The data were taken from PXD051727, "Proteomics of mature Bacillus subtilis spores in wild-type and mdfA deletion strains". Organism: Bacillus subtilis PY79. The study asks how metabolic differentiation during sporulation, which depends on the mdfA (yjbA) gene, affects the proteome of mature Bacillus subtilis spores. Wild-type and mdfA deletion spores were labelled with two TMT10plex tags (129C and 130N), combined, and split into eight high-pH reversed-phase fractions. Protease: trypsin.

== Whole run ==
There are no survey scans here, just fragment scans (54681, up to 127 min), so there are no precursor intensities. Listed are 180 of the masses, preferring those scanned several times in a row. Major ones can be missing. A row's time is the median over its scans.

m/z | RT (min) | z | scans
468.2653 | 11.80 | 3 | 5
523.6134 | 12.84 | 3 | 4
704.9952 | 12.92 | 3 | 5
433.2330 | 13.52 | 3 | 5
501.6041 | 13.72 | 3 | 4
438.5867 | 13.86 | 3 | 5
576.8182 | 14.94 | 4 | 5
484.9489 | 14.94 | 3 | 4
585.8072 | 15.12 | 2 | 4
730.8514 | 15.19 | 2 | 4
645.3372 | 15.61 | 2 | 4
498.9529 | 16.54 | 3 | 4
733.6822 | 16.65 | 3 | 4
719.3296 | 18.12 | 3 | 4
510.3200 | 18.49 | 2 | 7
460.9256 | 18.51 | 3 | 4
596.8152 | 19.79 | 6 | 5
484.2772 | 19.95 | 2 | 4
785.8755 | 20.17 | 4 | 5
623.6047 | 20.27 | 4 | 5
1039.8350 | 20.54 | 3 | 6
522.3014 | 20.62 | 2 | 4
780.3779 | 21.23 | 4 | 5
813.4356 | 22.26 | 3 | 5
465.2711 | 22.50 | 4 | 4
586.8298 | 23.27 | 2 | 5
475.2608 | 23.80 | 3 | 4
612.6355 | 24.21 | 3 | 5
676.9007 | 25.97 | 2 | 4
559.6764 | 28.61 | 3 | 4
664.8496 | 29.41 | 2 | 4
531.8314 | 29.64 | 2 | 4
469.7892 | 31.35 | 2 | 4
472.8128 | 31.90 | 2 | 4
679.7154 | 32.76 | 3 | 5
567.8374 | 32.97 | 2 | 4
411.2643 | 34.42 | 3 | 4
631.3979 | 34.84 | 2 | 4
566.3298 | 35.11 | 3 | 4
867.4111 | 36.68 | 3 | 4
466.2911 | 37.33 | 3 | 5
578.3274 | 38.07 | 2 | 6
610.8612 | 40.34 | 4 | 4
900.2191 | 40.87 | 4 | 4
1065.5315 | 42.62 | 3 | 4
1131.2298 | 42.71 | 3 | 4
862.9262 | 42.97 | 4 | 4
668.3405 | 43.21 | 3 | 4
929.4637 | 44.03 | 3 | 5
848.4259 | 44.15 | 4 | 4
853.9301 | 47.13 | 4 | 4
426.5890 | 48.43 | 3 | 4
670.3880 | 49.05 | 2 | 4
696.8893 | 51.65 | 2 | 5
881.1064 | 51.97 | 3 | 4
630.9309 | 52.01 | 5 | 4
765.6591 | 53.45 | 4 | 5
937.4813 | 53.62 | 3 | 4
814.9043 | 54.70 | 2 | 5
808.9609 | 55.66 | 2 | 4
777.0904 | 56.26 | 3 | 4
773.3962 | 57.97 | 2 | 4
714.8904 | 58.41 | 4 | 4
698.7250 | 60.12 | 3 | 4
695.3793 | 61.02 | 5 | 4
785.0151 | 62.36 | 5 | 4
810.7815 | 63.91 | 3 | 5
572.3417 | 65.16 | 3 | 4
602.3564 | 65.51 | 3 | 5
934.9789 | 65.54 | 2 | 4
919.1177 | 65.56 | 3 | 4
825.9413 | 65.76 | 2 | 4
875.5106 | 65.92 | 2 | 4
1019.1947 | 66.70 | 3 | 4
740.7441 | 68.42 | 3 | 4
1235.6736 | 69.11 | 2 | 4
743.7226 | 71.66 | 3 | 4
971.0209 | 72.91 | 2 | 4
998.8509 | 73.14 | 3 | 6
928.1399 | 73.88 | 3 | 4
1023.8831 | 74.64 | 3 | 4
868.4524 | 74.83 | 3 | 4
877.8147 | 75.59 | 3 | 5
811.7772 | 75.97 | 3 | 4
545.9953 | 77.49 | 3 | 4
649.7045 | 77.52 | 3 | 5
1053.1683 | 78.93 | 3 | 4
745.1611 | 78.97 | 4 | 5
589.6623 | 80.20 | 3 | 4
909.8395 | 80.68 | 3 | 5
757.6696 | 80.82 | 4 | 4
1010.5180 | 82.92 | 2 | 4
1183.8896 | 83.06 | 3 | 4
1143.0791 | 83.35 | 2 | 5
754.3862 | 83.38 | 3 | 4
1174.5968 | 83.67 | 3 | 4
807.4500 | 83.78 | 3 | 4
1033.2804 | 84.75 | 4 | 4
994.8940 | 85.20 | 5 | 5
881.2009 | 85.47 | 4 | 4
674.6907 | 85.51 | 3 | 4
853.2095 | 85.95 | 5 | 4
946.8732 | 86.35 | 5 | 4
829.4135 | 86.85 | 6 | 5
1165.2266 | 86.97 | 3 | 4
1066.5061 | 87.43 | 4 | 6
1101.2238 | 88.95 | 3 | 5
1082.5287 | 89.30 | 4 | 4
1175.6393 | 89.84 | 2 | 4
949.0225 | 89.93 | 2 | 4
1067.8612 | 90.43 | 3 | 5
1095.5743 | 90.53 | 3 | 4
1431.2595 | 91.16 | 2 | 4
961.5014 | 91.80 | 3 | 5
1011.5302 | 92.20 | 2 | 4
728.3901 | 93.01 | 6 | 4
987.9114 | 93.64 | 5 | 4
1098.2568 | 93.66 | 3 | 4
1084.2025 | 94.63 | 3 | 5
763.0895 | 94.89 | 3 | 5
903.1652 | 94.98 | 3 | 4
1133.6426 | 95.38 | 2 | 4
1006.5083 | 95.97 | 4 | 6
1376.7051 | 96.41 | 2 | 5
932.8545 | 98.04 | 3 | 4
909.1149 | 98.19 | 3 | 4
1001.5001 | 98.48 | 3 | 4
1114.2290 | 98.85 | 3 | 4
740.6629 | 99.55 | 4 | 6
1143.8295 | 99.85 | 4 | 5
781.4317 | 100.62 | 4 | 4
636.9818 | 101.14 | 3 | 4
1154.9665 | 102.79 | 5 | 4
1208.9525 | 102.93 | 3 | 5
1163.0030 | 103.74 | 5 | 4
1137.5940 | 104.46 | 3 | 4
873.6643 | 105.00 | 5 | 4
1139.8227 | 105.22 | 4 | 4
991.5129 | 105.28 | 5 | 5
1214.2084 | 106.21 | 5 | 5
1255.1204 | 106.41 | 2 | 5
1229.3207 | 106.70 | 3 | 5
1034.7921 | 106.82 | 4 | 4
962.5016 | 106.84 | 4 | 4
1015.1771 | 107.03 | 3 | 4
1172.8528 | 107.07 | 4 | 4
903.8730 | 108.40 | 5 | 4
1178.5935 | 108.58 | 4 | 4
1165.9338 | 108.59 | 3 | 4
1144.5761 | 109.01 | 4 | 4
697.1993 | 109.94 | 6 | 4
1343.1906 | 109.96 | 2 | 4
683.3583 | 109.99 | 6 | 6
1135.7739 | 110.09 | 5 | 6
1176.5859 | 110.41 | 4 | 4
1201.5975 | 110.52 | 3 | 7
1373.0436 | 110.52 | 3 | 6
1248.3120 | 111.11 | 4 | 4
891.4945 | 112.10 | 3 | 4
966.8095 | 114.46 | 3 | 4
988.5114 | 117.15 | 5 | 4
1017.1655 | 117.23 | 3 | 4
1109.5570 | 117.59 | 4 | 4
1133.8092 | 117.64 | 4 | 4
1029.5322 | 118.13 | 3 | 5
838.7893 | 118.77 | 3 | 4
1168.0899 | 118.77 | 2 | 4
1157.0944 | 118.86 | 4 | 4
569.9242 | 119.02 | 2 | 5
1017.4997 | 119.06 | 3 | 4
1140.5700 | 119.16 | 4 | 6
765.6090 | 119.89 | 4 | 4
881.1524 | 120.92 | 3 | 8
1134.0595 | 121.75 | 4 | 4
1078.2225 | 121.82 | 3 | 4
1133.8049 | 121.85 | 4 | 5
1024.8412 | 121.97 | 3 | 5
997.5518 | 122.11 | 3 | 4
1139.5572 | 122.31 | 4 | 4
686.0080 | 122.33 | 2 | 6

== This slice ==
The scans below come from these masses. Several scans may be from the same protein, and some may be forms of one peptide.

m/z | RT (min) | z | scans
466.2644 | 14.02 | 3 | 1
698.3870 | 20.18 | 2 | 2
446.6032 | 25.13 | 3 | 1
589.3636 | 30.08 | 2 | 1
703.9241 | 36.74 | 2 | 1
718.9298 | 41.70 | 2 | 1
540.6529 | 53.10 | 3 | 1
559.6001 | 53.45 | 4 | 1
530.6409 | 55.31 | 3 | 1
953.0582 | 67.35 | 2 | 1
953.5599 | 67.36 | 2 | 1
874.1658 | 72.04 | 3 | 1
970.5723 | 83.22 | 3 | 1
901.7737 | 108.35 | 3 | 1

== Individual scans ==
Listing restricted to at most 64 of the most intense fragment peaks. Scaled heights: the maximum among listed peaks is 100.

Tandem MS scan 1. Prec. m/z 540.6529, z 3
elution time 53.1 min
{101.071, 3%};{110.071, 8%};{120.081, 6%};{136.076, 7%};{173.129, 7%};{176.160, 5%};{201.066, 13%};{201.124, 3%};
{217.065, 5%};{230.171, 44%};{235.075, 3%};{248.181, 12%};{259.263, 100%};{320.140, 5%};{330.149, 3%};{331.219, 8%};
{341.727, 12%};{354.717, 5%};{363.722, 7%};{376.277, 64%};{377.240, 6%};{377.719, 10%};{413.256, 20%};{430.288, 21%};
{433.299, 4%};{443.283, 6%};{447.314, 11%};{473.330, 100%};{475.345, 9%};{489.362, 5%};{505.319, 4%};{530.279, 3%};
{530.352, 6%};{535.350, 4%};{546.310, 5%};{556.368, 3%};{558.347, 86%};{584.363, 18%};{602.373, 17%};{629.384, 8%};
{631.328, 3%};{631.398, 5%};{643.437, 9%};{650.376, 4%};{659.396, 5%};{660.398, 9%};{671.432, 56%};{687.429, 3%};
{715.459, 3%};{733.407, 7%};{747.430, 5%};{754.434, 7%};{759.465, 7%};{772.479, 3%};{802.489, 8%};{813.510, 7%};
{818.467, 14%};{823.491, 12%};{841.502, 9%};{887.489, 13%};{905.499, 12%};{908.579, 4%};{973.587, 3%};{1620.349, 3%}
Annotation:
376.28 → y1+ +K[+229.1629]
473.33 → y2+ +P
602.37 → y3+ +E
715.46 → y4+ +I
802.49 → y5+ +S
331.22 → b1+ +[+229.1629]-T
430.29 → b2+ +V
558.35 → b3+ +Q
671.43 → b4+ +I
818.47 → b5+ +M[+15.9949]
905.50 → b6+ +S
584.36 → y3-H2O+
841.50 → b6-CH4SO+
887.49 → b6-H2O+
530.35 → a3+
643.44 → a4+
173.13 → internal SI-CO
201.12 → internal SI
217.07 → internal M[+15.9949]S-H2O
235.08 → internal M[+15.9949]S
101.07 → imm. Q
230.17 → cleaved tag
Sequence: [+229.1629]-TVQIM[+15.9949]SIEPK[+229.1629]
P(correct): 99%
Source protein: Penicillin-binding protein 3 (pbpC, P42971)

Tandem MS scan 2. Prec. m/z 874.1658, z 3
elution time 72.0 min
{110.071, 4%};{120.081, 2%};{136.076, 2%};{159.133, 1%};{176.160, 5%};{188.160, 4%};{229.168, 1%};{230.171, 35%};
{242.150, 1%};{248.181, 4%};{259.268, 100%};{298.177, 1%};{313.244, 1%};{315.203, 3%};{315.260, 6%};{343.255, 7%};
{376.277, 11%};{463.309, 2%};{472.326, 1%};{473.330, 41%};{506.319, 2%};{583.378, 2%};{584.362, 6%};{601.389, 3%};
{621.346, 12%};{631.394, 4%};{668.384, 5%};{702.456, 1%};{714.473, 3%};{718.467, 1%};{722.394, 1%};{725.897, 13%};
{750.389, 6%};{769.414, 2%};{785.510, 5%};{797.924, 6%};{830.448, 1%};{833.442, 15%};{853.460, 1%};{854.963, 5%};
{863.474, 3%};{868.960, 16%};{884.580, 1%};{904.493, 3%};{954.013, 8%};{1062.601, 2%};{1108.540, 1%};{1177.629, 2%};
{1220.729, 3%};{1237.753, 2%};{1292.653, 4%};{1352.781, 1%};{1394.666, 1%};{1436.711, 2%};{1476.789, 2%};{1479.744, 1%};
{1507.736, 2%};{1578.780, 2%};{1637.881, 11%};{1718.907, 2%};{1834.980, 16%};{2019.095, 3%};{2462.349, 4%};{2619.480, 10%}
Annotation:
376.28 → y1+ +K[+229.1629]
473.33 → y2+ +P
601.39 → y3+ +Q
714.47 → y4+ +L
785.51 → y5+ +A
884.58 → y6+ +V
343.26 → b1+ +[+229.1629]-L
506.32 → b2+ +Y
621.35 → b3+ +D
750.39 → b4+ +E
863.47 → b5+ +L
1220.73 → b6+ +K[+229.1629]
668.38 → b7++ +D
725.90 → b8++ +D
769.41 → b9++ +S
797.92 → b10++ +G
833.44 → b11++ +A
868.96 → b12++ +A
954.01 → b14++ +VA
583.38 → y3-H2O+
584.36 → y3-NH3+
1718.91 → b12-H2O+
315.26 → a1+
722.39 → a4+
242.15 → internal LQ
136.08 → imm. Y
230.17 → cleaved tag
Sequence: [+229.1629]-LYDELK[+229.1629]DDSGAAVALQPK[+229.1629]
P(correct): 99%
Source protein: Penicillin-binding protein 3 (pbpC, P42971)

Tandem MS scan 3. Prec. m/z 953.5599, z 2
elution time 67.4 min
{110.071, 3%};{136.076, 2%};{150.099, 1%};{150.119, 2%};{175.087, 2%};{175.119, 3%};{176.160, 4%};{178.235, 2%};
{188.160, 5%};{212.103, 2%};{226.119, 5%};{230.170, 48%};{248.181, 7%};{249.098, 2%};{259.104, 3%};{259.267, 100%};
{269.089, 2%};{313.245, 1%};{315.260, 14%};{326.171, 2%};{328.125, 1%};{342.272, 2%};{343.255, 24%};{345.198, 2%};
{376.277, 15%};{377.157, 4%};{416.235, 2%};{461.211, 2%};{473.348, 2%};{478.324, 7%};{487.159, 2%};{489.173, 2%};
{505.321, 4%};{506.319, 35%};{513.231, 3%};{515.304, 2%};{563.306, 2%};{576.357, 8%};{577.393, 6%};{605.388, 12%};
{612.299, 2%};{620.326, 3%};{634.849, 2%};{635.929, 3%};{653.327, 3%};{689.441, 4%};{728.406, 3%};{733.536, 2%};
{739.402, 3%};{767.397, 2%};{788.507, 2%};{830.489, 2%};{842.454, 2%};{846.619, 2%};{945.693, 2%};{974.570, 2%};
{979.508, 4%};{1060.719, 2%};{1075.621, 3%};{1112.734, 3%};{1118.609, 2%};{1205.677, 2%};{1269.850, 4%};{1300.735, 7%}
Annotation:
376.28 → y1+ +K[+229.1629]
505.32 → y2+ +E
576.36 → y3+ +A
689.44 → y4+ +I
788.51 → y5+ +V
974.57 → y7+ +GE
1075.62 → y8+ +T
1300.74 → y10+ +PQ
343.26 → b1+ +[+229.1629]-I
506.32 → b2+ +Y
605.39 → b3+ +V
315.26 → a1+
478.32 → a2+
577.39 → a3+
513.23 → internal PQTGE
612.30 → internal PQTGEV
136.08 → imm. Y
230.17 → cleaved tag
Sequence: [+229.1629]-IYVPQTGEVIAEK[+229.1629] via the M+1 peak
P(correct): 99%
Source protein: Penicillin-binding protein 3 (pbpC, P42971)

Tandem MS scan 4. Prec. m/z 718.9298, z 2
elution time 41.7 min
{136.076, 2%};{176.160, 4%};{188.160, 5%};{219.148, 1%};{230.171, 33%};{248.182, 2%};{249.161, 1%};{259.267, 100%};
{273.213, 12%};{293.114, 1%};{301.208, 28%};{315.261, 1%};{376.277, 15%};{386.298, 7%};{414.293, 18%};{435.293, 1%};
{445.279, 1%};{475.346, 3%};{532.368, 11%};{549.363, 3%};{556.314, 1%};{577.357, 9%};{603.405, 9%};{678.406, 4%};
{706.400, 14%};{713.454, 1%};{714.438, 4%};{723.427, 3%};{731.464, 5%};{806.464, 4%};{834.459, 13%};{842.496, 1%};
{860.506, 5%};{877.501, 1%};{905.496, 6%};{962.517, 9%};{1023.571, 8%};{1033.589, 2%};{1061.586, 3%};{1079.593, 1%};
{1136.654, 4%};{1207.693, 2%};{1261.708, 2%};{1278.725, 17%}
Annotation:
376.28 → y1+ +K[+229.1629]
475.35 → y2+ +V
532.37 → y3+ +G
603.41 → y4+ +A
731.46 → y5+ +Q
860.51 → y6+ +E
1023.57 → y7+ +Y
1136.65 → y8+ +I
301.21 → b1+ +[+229.1629]-A
414.29 → b2+ +I
577.36 → b3+ +Y
706.40 → b4+ +E
834.46 → b5+ +Q
905.50 → b6+ +A
962.52 → b7+ +G
1061.59 → b8+ +V
714.44 → y5-NH3+
842.50 → y6-H2O+
273.21 → a1+
386.30 → a2+
549.36 → a3+
678.41 → a4+
806.46 → a5+
877.50 → a6+
1033.59 → a8+
293.11 → internal YE
136.08 → imm. Y
230.17 → cleaved tag
Sequence: [+229.1629]-AIYEQAGVK[+229.1629]
P(correct): 99%
Source protein: Penicillin-binding protein 3 (pbpC, P42971)

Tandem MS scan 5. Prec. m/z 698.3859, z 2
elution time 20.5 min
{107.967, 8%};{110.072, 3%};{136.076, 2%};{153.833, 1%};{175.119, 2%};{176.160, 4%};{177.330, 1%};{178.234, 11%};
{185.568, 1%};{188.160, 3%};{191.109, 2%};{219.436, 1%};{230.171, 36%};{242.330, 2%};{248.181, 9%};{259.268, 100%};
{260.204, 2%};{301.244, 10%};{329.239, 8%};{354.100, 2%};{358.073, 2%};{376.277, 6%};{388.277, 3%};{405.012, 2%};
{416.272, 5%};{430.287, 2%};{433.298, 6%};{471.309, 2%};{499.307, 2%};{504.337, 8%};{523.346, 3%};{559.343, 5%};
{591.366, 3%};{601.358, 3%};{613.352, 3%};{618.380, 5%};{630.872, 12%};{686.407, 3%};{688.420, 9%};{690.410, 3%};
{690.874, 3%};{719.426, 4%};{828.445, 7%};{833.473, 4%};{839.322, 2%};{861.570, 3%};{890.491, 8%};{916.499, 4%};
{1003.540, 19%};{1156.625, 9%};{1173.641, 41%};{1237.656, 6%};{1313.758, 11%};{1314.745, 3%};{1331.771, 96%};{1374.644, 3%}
Annotation:
376.28 → y1+ +K[+229.1629]
433.30 → y2+ +G
504.34 → y3+ +A
618.38 → y4+ +N
719.43 → y5+ +T
833.47 → y6+ +N
329.24 → b1+ +[+229.1629]-V
416.27 → b2+ +S
601.36 → y4-NH3+
1003.54 → y8-CH4SO+
499.31 → b3-CH4SO+
613.35 → b4-CH4SO+
828.45 → b6-CH4SO+
301.24 → a1+
388.28 → a2+
230.17 → cleaved tag
Sequence: [+229.1629]-VSM[+15.9949]NTNAGK[+229.1629]
P(correct): 90%
Source protein: Penicillin-binding protein 3 (pbpC, P42971)

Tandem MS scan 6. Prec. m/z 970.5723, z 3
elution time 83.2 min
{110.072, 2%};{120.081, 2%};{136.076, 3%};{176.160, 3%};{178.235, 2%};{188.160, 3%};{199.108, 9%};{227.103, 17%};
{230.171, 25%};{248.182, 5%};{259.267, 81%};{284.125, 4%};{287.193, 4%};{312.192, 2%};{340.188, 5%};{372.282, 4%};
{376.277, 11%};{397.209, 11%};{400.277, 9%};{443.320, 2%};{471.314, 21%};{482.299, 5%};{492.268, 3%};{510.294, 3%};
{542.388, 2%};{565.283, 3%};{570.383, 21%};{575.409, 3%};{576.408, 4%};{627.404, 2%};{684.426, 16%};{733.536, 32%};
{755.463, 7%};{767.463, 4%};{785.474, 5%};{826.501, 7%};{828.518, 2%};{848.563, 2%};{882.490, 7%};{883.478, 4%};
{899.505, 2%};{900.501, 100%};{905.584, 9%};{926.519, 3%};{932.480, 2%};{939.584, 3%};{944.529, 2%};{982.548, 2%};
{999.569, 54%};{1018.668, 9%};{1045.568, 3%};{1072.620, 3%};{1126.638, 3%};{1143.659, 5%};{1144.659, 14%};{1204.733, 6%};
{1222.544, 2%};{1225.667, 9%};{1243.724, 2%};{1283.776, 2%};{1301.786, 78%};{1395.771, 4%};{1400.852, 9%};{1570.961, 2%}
Annotation:
376.28 → y1+ +K[+229.1629]
733.54 → y2+ +K[+229.1629]
848.56 → y3+ +D
905.58 → y4+ +G
1018.67 → y5+ +L
1204.73 → y7+ +GE
1301.79 → y8+ +P
1400.85 → y9+ +V
1570.96 → y11+ +GI
287.19 → b1+ +[+229.1629]-G
400.28 → b2+ +L
471.31 → b3+ +A
570.38 → b4+ +V
684.43 → b5+ +N
785.47 → b6+ +T
900.50 → b7+ +D
999.57 → b8+ +V
1225.67 → b10+ +PE
1395.77 → b12+ +IG
1283.78 → y8-H2O+
767.46 → b6-H2O+
882.49 → b7-H2O+
883.48 → b7-NH3+
982.55 → b8-NH3+
372.28 → a2+
443.32 → a3+
542.39 → a4+
199.11 → internal PE-CO
227.10 → internal PE
284.13 → internal PGE
340.19 → internal PEI
397.21 → internal PEIG
510.29 → internal PEIGI
230.17 → cleaved tag
Sequence: [+229.1629]-GLAVNTDVPEIGIVPGELGDK[+229.1629]K[+229.1629] via the M+1 peak
P(correct): 99%
Source protein: Penicillin-binding protein 3 (pbpC, P42971)

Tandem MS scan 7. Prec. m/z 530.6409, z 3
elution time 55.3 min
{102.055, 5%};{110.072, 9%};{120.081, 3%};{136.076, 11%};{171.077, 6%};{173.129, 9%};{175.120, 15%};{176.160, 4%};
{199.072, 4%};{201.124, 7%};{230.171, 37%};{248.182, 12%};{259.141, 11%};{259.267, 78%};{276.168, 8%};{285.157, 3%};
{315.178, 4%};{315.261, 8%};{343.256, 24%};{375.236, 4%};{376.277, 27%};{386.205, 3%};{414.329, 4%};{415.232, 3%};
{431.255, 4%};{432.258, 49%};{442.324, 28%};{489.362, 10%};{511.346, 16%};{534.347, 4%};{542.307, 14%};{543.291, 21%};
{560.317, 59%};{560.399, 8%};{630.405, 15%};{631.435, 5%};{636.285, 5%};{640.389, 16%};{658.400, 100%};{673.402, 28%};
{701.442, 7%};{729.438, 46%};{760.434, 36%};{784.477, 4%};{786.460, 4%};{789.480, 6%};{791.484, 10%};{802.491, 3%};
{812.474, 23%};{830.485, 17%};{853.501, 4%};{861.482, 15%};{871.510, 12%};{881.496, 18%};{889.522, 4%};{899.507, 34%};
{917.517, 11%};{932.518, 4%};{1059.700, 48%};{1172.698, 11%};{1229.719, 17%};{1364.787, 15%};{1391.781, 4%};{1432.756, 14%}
Annotation:
175.12 → y1+ +R
276.17 → y2+ +T
375.24 → y3+ +V
432.26 → y4+ +G
560.32 → y5+ +Q
673.40 → y6+ +L
760.43 → y7+ +S
861.48 → y8+ +T
932.52 → y9+ +A
343.26 → b1+ +[+229.1629]-L
442.32 → b2+ +V
658.40 → b4+ +SE
729.44 → b5+ +A
830.49 → b6+ +T
917.52 → b7+ +S
259.14 → y2-NH3+
415.23 → y4-NH3+
542.31 → y5-H2O+
543.29 → y5-NH3+
511.35 → b3-H2O+
640.39 → b4-H2O+
812.47 → b6-H2O+
899.51 → b7-H2O+
315.26 → a1+
414.33 → a2+
630.41 → a4+
701.44 → a5+
802.49 → a6+
889.52 → a7+
173.13 → internal SL-CO
201.12 → internal SL
285.16 → internal QGV
386.21 → internal SLQG
102.06 → imm. E
230.17 → cleaved tag
Sequence: [+229.1629]-LVSEATSLQGVTR
P(correct): 99%
Source protein: Penicillin-binding protein 3 (pbpC, P42971)

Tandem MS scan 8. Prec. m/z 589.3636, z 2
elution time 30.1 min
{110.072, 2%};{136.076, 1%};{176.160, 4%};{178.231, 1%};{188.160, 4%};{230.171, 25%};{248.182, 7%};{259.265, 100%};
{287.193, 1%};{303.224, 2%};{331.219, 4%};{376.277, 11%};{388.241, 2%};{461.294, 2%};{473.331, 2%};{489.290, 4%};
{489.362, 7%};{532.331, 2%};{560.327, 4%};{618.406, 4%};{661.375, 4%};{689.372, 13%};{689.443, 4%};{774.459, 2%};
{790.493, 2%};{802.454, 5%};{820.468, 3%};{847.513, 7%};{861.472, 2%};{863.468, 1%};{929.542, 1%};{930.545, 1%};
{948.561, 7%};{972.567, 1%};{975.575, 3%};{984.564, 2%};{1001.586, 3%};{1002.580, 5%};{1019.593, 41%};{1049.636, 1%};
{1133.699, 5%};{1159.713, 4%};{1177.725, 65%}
Annotation:
376.28 → y1+ +K[+229.1629]
489.36 → y2+ +L
618.41 → y3+ +E
689.44 → y4+ +A
790.49 → y5+ +T
847.51 → y6+ +G
331.22 → b1+ +[+229.1629]-T
388.24 → b2+ +G
489.29 → b3+ +T
560.33 → b4+ +A
689.37 → b5+ +E
802.45 → b6+ +L
303.22 → a1+
461.29 → a3+
532.33 → a4+
661.38 → a5+
774.46 → a6+
1177.73 → precursor+
230.17 → cleaved tag
Sequence: [+229.1629]-TGTAELK[+229.1629]
P(correct): 99%
Source protein: Penicillin-binding protein 3 (pbpC, P42971)

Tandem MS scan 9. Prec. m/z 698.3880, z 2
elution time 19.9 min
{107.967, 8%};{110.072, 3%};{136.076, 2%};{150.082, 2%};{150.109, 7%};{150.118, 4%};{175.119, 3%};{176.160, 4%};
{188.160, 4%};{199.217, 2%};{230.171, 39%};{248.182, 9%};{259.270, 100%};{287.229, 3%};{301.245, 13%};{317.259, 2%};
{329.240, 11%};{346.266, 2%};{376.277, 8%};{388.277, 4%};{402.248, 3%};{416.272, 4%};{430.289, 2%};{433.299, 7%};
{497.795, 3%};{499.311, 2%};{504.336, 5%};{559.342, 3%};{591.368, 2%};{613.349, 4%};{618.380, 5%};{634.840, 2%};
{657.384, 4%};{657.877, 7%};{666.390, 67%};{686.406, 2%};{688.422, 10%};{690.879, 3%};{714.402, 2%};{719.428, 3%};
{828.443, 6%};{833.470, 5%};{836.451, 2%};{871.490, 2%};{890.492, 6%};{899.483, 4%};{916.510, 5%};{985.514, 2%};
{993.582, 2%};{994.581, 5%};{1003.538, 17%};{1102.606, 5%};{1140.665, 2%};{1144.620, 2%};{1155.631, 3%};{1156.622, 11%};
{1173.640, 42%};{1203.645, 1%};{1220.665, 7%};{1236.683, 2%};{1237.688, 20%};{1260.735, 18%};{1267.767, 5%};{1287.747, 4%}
The same precursor as scan 5. The peaks in common include that scan's b1+, b2+, y1+, y2+, y3+, y4+, y5+ and y6+.
Annotation:
376.28 → y1+ +K[+229.1629]
433.30 → y2+ +G
504.34 → y3+ +A
618.38 → y4+ +N
719.43 → y5+ +T
833.47 → y6+ +N
329.24 → b1+ +[+229.1629]-V
416.27 → b2+ +S
916.51 → y7-CH4SO+
1003.54 → y8-CH4SO+
499.31 → b3-CH4SO+
613.35 → b4-CH4SO+
714.40 → b5-CH4SO+
828.44 → b6-CH4SO+
899.48 → b7-CH4SO+
301.25 → a1+
388.28 → a2+
666.39 → precursor-CH4SO++
230.17 → cleaved tag
Sequence: [+229.1629]-VSM[+15.9949]NTNAGK[+229.1629]
P(correct): 90%
Source protein: Penicillin-binding protein 3 (pbpC, P42971)

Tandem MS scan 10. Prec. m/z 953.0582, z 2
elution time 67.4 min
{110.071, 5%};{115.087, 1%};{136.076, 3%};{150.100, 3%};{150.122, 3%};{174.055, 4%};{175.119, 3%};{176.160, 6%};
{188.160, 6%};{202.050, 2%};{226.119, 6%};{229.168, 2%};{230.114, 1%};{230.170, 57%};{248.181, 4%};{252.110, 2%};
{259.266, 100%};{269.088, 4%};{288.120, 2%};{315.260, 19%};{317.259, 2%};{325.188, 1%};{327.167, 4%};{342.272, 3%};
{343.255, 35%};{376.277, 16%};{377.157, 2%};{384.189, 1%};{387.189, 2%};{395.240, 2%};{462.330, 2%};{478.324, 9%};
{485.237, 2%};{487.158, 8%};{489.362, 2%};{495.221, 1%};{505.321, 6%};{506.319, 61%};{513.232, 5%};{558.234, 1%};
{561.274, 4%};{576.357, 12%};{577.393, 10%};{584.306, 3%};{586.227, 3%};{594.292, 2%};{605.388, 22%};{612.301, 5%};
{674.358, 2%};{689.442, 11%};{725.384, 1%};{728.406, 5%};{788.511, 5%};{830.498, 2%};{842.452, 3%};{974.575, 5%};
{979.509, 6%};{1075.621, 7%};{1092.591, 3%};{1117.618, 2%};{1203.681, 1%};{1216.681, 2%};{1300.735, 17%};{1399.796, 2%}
Annotation:
376.28 → y1+ +K[+229.1629]
505.32 → y2+ +E
576.36 → y3+ +A
689.44 → y4+ +I
788.51 → y5+ +V
974.58 → y7+ +GE
1075.62 → y8+ +T
1203.68 → y9+ +Q
1300.74 → y10+ +P
1399.80 → y11+ +V
343.26 → b1+ +[+229.1629]-I
506.32 → b2+ +Y
605.39 → b3+ +V
830.50 → b5+ +PQ
1117.62 → b8+ +TGE
1216.68 → b9+ +V
315.26 → a1+
478.32 → a2+
577.39 → a3+
226.12 → internal PQ
230.11 → internal QT
288.12 → internal TGE
325.19 → internal VPQ
327.17 → internal PQT
384.19 → internal PQTG
387.19 → internal TGEV
513.23 → internal PQTGE
612.30 → internal PQTGEV
136.08 → imm. Y
230.17 → cleaved tag
Sequence: [+229.1629]-IYVPQTGEVIAEK[+229.1629]
P(correct): 99%
Source protein: Penicillin-binding protein 3 (pbpC, P42971)

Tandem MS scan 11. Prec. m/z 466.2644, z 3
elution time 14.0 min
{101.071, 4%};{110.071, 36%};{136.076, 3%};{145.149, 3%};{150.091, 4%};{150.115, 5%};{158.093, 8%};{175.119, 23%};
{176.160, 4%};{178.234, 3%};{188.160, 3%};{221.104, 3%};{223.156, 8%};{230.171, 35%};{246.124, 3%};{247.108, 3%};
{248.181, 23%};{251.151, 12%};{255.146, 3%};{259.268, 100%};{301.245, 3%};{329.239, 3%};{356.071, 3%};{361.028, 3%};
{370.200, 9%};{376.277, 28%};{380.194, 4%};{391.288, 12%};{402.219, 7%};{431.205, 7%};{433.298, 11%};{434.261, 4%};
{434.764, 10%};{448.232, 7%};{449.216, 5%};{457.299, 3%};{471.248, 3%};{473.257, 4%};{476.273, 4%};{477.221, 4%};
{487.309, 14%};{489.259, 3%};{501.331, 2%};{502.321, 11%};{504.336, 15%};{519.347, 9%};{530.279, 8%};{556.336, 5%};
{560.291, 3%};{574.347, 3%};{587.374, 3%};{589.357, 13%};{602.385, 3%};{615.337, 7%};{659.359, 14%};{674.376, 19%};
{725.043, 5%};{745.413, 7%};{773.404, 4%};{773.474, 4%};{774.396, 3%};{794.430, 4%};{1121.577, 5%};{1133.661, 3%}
Annotation: -
Sequence: no reliable match

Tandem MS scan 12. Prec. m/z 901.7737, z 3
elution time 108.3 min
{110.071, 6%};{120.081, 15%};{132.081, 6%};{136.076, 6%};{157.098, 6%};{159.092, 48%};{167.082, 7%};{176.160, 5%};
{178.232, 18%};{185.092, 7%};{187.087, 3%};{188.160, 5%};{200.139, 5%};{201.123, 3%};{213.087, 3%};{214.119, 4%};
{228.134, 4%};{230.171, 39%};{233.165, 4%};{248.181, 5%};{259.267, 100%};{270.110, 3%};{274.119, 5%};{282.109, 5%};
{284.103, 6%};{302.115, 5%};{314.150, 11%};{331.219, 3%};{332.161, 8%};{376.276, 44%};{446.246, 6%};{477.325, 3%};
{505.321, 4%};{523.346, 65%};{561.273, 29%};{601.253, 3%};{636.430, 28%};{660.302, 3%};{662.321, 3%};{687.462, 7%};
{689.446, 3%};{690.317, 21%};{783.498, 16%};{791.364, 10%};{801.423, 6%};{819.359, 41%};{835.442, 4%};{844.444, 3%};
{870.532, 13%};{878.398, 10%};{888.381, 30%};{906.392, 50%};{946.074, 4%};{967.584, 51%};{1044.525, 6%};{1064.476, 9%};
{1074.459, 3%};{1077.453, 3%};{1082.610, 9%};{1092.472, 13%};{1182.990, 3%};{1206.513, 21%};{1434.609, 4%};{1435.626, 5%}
Annotation:
376.28 → y1+ +K[+229.1629]
523.35 → y2+ +F
636.43 → y3+ +I
783.50 → y4+ +F
870.53 → y5+ +S
967.58 → y6+ +P
1082.61 → y7+ +D
331.22 → b1+ +[+229.1629]-T
446.25 → b2+ +D
561.27 → b3+ +D
690.32 → b4+ +E
819.36 → b5+ +E
906.39 → b6+ +S
1092.47 → b7+ +W
1206.51 → b8+ +N
888.38 → b6-H2O+
1074.46 → b7-H2O+
662.32 → a4+
791.36 → a5+
878.40 → a6+
1064.48 → a7+
157.10 → internal PS-CO
167.08 → internal PS-H2O
185.09 → internal PS
200.14 → internal NI-CO
213.09 → internal DP
228.13 → internal NI
274.12 → internal SW
302.12 → internal DW
314.15 → internal PSF-H2O
332.16 → internal PSF
120.08 → imm. F
159.09 → imm. W
230.17 → cleaved tag
Sequence: [+229.1629]-TDDEESWNIDWDPSFIFK[+229.1629] via the M+1 peak
P(correct): 99%
Source protein: Penicillin-binding protein 3 (pbpC, P42971)

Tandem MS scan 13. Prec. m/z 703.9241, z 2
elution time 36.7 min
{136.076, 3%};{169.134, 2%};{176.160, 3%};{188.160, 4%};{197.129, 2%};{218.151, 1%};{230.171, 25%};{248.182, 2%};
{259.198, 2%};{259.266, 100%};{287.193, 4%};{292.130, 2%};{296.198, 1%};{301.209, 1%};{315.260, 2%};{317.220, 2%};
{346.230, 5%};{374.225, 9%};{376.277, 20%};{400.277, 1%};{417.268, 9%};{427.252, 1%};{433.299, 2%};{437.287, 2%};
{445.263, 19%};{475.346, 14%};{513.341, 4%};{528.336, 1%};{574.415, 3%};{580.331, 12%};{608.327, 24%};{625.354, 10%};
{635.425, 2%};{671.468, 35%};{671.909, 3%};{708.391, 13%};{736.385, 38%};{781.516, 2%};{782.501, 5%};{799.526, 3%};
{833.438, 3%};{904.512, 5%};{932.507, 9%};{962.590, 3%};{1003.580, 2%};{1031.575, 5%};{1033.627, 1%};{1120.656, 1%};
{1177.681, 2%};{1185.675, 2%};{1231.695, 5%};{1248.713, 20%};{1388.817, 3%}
Annotation:
376.28 → y1+ +K[+229.1629]
475.35 → y2+ +V
574.42 → y3+ +V
671.47 → y4+ +P
799.53 → y5+ +Q
962.59 → y6+ +Y
1033.63 → y7+ +A
1120.66 → y8+ +S
287.19 → b1+ +[+229.1629]-G
374.23 → b2+ +S
445.26 → b3+ +A
608.33 → b4+ +Y
736.39 → b5+ +Q
833.44 → b6+ +P
932.51 → b7+ +V
1031.58 → b8+ +V
782.50 → y5-NH3+
427.25 → b3-H2O+
259.20 → a1+
346.23 → a2+
417.27 → a3+
580.33 → a4+
708.39 → a5+
904.51 → a7+
1003.58 → a8+
169.13 → internal PV-CO
197.13 → internal PV
292.13 → internal YQ
296.20 → internal PVV
136.08 → imm. Y
230.17 → cleaved tag
Sequence: [+229.1629]-GSAYQPVVK[+229.1629]
P(correct): 99%
Source protein: Penicillin-binding protein 3 (pbpC, P42971)

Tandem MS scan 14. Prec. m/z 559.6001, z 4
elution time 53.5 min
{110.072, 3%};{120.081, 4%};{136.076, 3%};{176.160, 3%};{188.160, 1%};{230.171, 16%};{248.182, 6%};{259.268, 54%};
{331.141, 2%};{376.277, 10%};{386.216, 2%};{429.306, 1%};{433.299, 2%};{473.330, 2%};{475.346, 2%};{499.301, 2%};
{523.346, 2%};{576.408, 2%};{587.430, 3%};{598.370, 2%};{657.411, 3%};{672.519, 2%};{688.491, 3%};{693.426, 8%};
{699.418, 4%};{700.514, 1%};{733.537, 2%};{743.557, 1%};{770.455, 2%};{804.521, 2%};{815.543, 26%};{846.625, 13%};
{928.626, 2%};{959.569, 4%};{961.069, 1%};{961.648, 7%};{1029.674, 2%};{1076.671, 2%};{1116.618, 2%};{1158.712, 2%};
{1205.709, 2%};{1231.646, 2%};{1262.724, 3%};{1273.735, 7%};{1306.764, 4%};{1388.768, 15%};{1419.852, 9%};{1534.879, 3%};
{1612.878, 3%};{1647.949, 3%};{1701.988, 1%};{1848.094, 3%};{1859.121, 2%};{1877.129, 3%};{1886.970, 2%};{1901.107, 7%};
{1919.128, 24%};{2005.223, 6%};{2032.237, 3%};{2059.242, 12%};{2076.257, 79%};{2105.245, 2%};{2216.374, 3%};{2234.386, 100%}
Annotation:
376.28 → y1+ +K[+229.1629]
733.54 → y2+ +K[+229.1629]
846.63 → y3+ +I
961.65 → y4+ +D
1076.67 → y5+ +D
1205.71 → y6+ +E
1306.76 → y7+ +T
1419.85 → y8+ +L
1534.88 → y9+ +D
1647.95 → y10+ +L
587.43 → b1+ +[+229.1629]-K[+229.1629]
700.51 → b2+ +L
815.54 → b3+ +D
928.63 → b4+ +L
1029.67 → b5+ +T
1158.71 → b6+ +E
1273.74 → b7+ +D
1388.77 → b8+ +D
1859.12 → b10+ +IK[+229.1629]
672.52 → a2+
2234.39 → precursor+
230.17 → cleaved tag
Sequence: [+229.1629]-K[+229.1629]LDLTEDDIK[+229.1629]K[+229.1629] via the M+1 peak
P(correct): 99%
Source protein: Penicillin-binding protein 3 (pbpC, P42971)

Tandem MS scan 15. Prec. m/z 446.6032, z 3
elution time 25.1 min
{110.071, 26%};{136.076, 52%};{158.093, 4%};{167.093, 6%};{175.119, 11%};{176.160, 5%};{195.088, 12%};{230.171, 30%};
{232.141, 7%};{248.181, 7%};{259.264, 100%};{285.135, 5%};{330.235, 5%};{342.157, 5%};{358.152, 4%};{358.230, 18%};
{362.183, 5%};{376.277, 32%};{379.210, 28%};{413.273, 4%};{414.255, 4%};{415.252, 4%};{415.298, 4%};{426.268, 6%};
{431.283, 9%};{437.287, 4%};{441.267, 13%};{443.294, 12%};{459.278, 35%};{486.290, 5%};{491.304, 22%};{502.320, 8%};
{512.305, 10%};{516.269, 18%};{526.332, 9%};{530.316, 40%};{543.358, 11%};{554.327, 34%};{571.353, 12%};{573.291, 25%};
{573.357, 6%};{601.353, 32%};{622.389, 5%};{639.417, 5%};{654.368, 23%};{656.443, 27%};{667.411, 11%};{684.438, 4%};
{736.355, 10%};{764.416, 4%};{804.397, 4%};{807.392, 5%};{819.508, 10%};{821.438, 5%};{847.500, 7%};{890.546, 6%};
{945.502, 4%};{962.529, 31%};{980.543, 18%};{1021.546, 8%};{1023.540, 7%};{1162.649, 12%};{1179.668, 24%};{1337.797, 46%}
Annotation:
376.28 → y1+ +K[+229.1629]
491.30 → y2+ +D
654.37 → y3+ +Y
443.29 → b2+ +[+229.1629]-RG
571.35 → b3+ +Q
684.44 → b4+ +I
847.50 → b5+ +Y
962.53 → b6+ +D
426.27 → b2-NH3+
554.33 → b3-NH3+
667.41 → b4-NH3+
415.25 → b5-H2O++
945.50 → b6-NH3+
415.30 → a2+
543.36 → a3+
656.44 → a4+
819.51 → a5+
1337.80 → precursor+
136.08 → imm. Y
230.17 → cleaved tag
Sequence: [+229.1629]-RGQIYDK[+229.1629]
P(correct): 99%
Source protein: Penicillin-binding protein 3 (pbpC, P42971)

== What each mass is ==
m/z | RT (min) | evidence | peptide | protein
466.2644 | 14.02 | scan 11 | unlabelled | -
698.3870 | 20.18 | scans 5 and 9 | [+229.1629]-VSM[+15.9949]NTNAGK[+229.1629] | pbpC
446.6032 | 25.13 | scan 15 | [+229.1629]-RGQIYDK[+229.1629] | pbpC
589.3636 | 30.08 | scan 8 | [+229.1629]-TGTAELK[+229.1629] | pbpC
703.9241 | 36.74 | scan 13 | [+229.1629]-GSAYQPVVK[+229.1629] | pbpC
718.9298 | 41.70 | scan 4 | [+229.1629]-AIYEQAGVK[+229.1629] | pbpC
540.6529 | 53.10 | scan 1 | [+229.1629]-TVQIM[+15.9949]SIEPK[+229.1629] | pbpC
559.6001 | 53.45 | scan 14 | [+229.1629]-K[+229.1629]LDLTEDDIK[+229.1629]K[+229.1629] via the M+1 peak | pbpC
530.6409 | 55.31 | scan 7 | [+229.1629]-LVSEATSLQGVTR | pbpC
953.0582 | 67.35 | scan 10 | [+229.1629]-IYVPQTGEVIAEK[+229.1629] | pbpC
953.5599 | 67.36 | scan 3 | [+229.1629]-IYVPQTGEVIAEK[+229.1629] via the M+1 peak | pbpC
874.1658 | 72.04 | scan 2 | [+229.1629]-LYDELK[+229.1629]DDSGAAVALQPK[+229.1629] | pbpC
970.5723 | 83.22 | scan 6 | [+229.1629]-GLAVNTDVPEIGIVPGELGDK[+229.1629]K[+229.1629] via the M+1 peak | pbpC
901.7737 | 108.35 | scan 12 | [+229.1629]-TDDEESWNIDWDPSFIFK[+229.1629] via the M+1 peak | pbpC

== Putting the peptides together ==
- Scans 1, 2, 3, 4, 5, 6, 7, 8, 9, 10, 12, 13, 14 and 15: 12 peptides of Penicillin-binding protein 3 (pbpC, P42971). These scans cover residues 69-77, 103-111, 125-142, 149-165, 169-190, 200-210, 235-247, 311-323, 343-360, 593-601 and 609-615 of its 668 residues.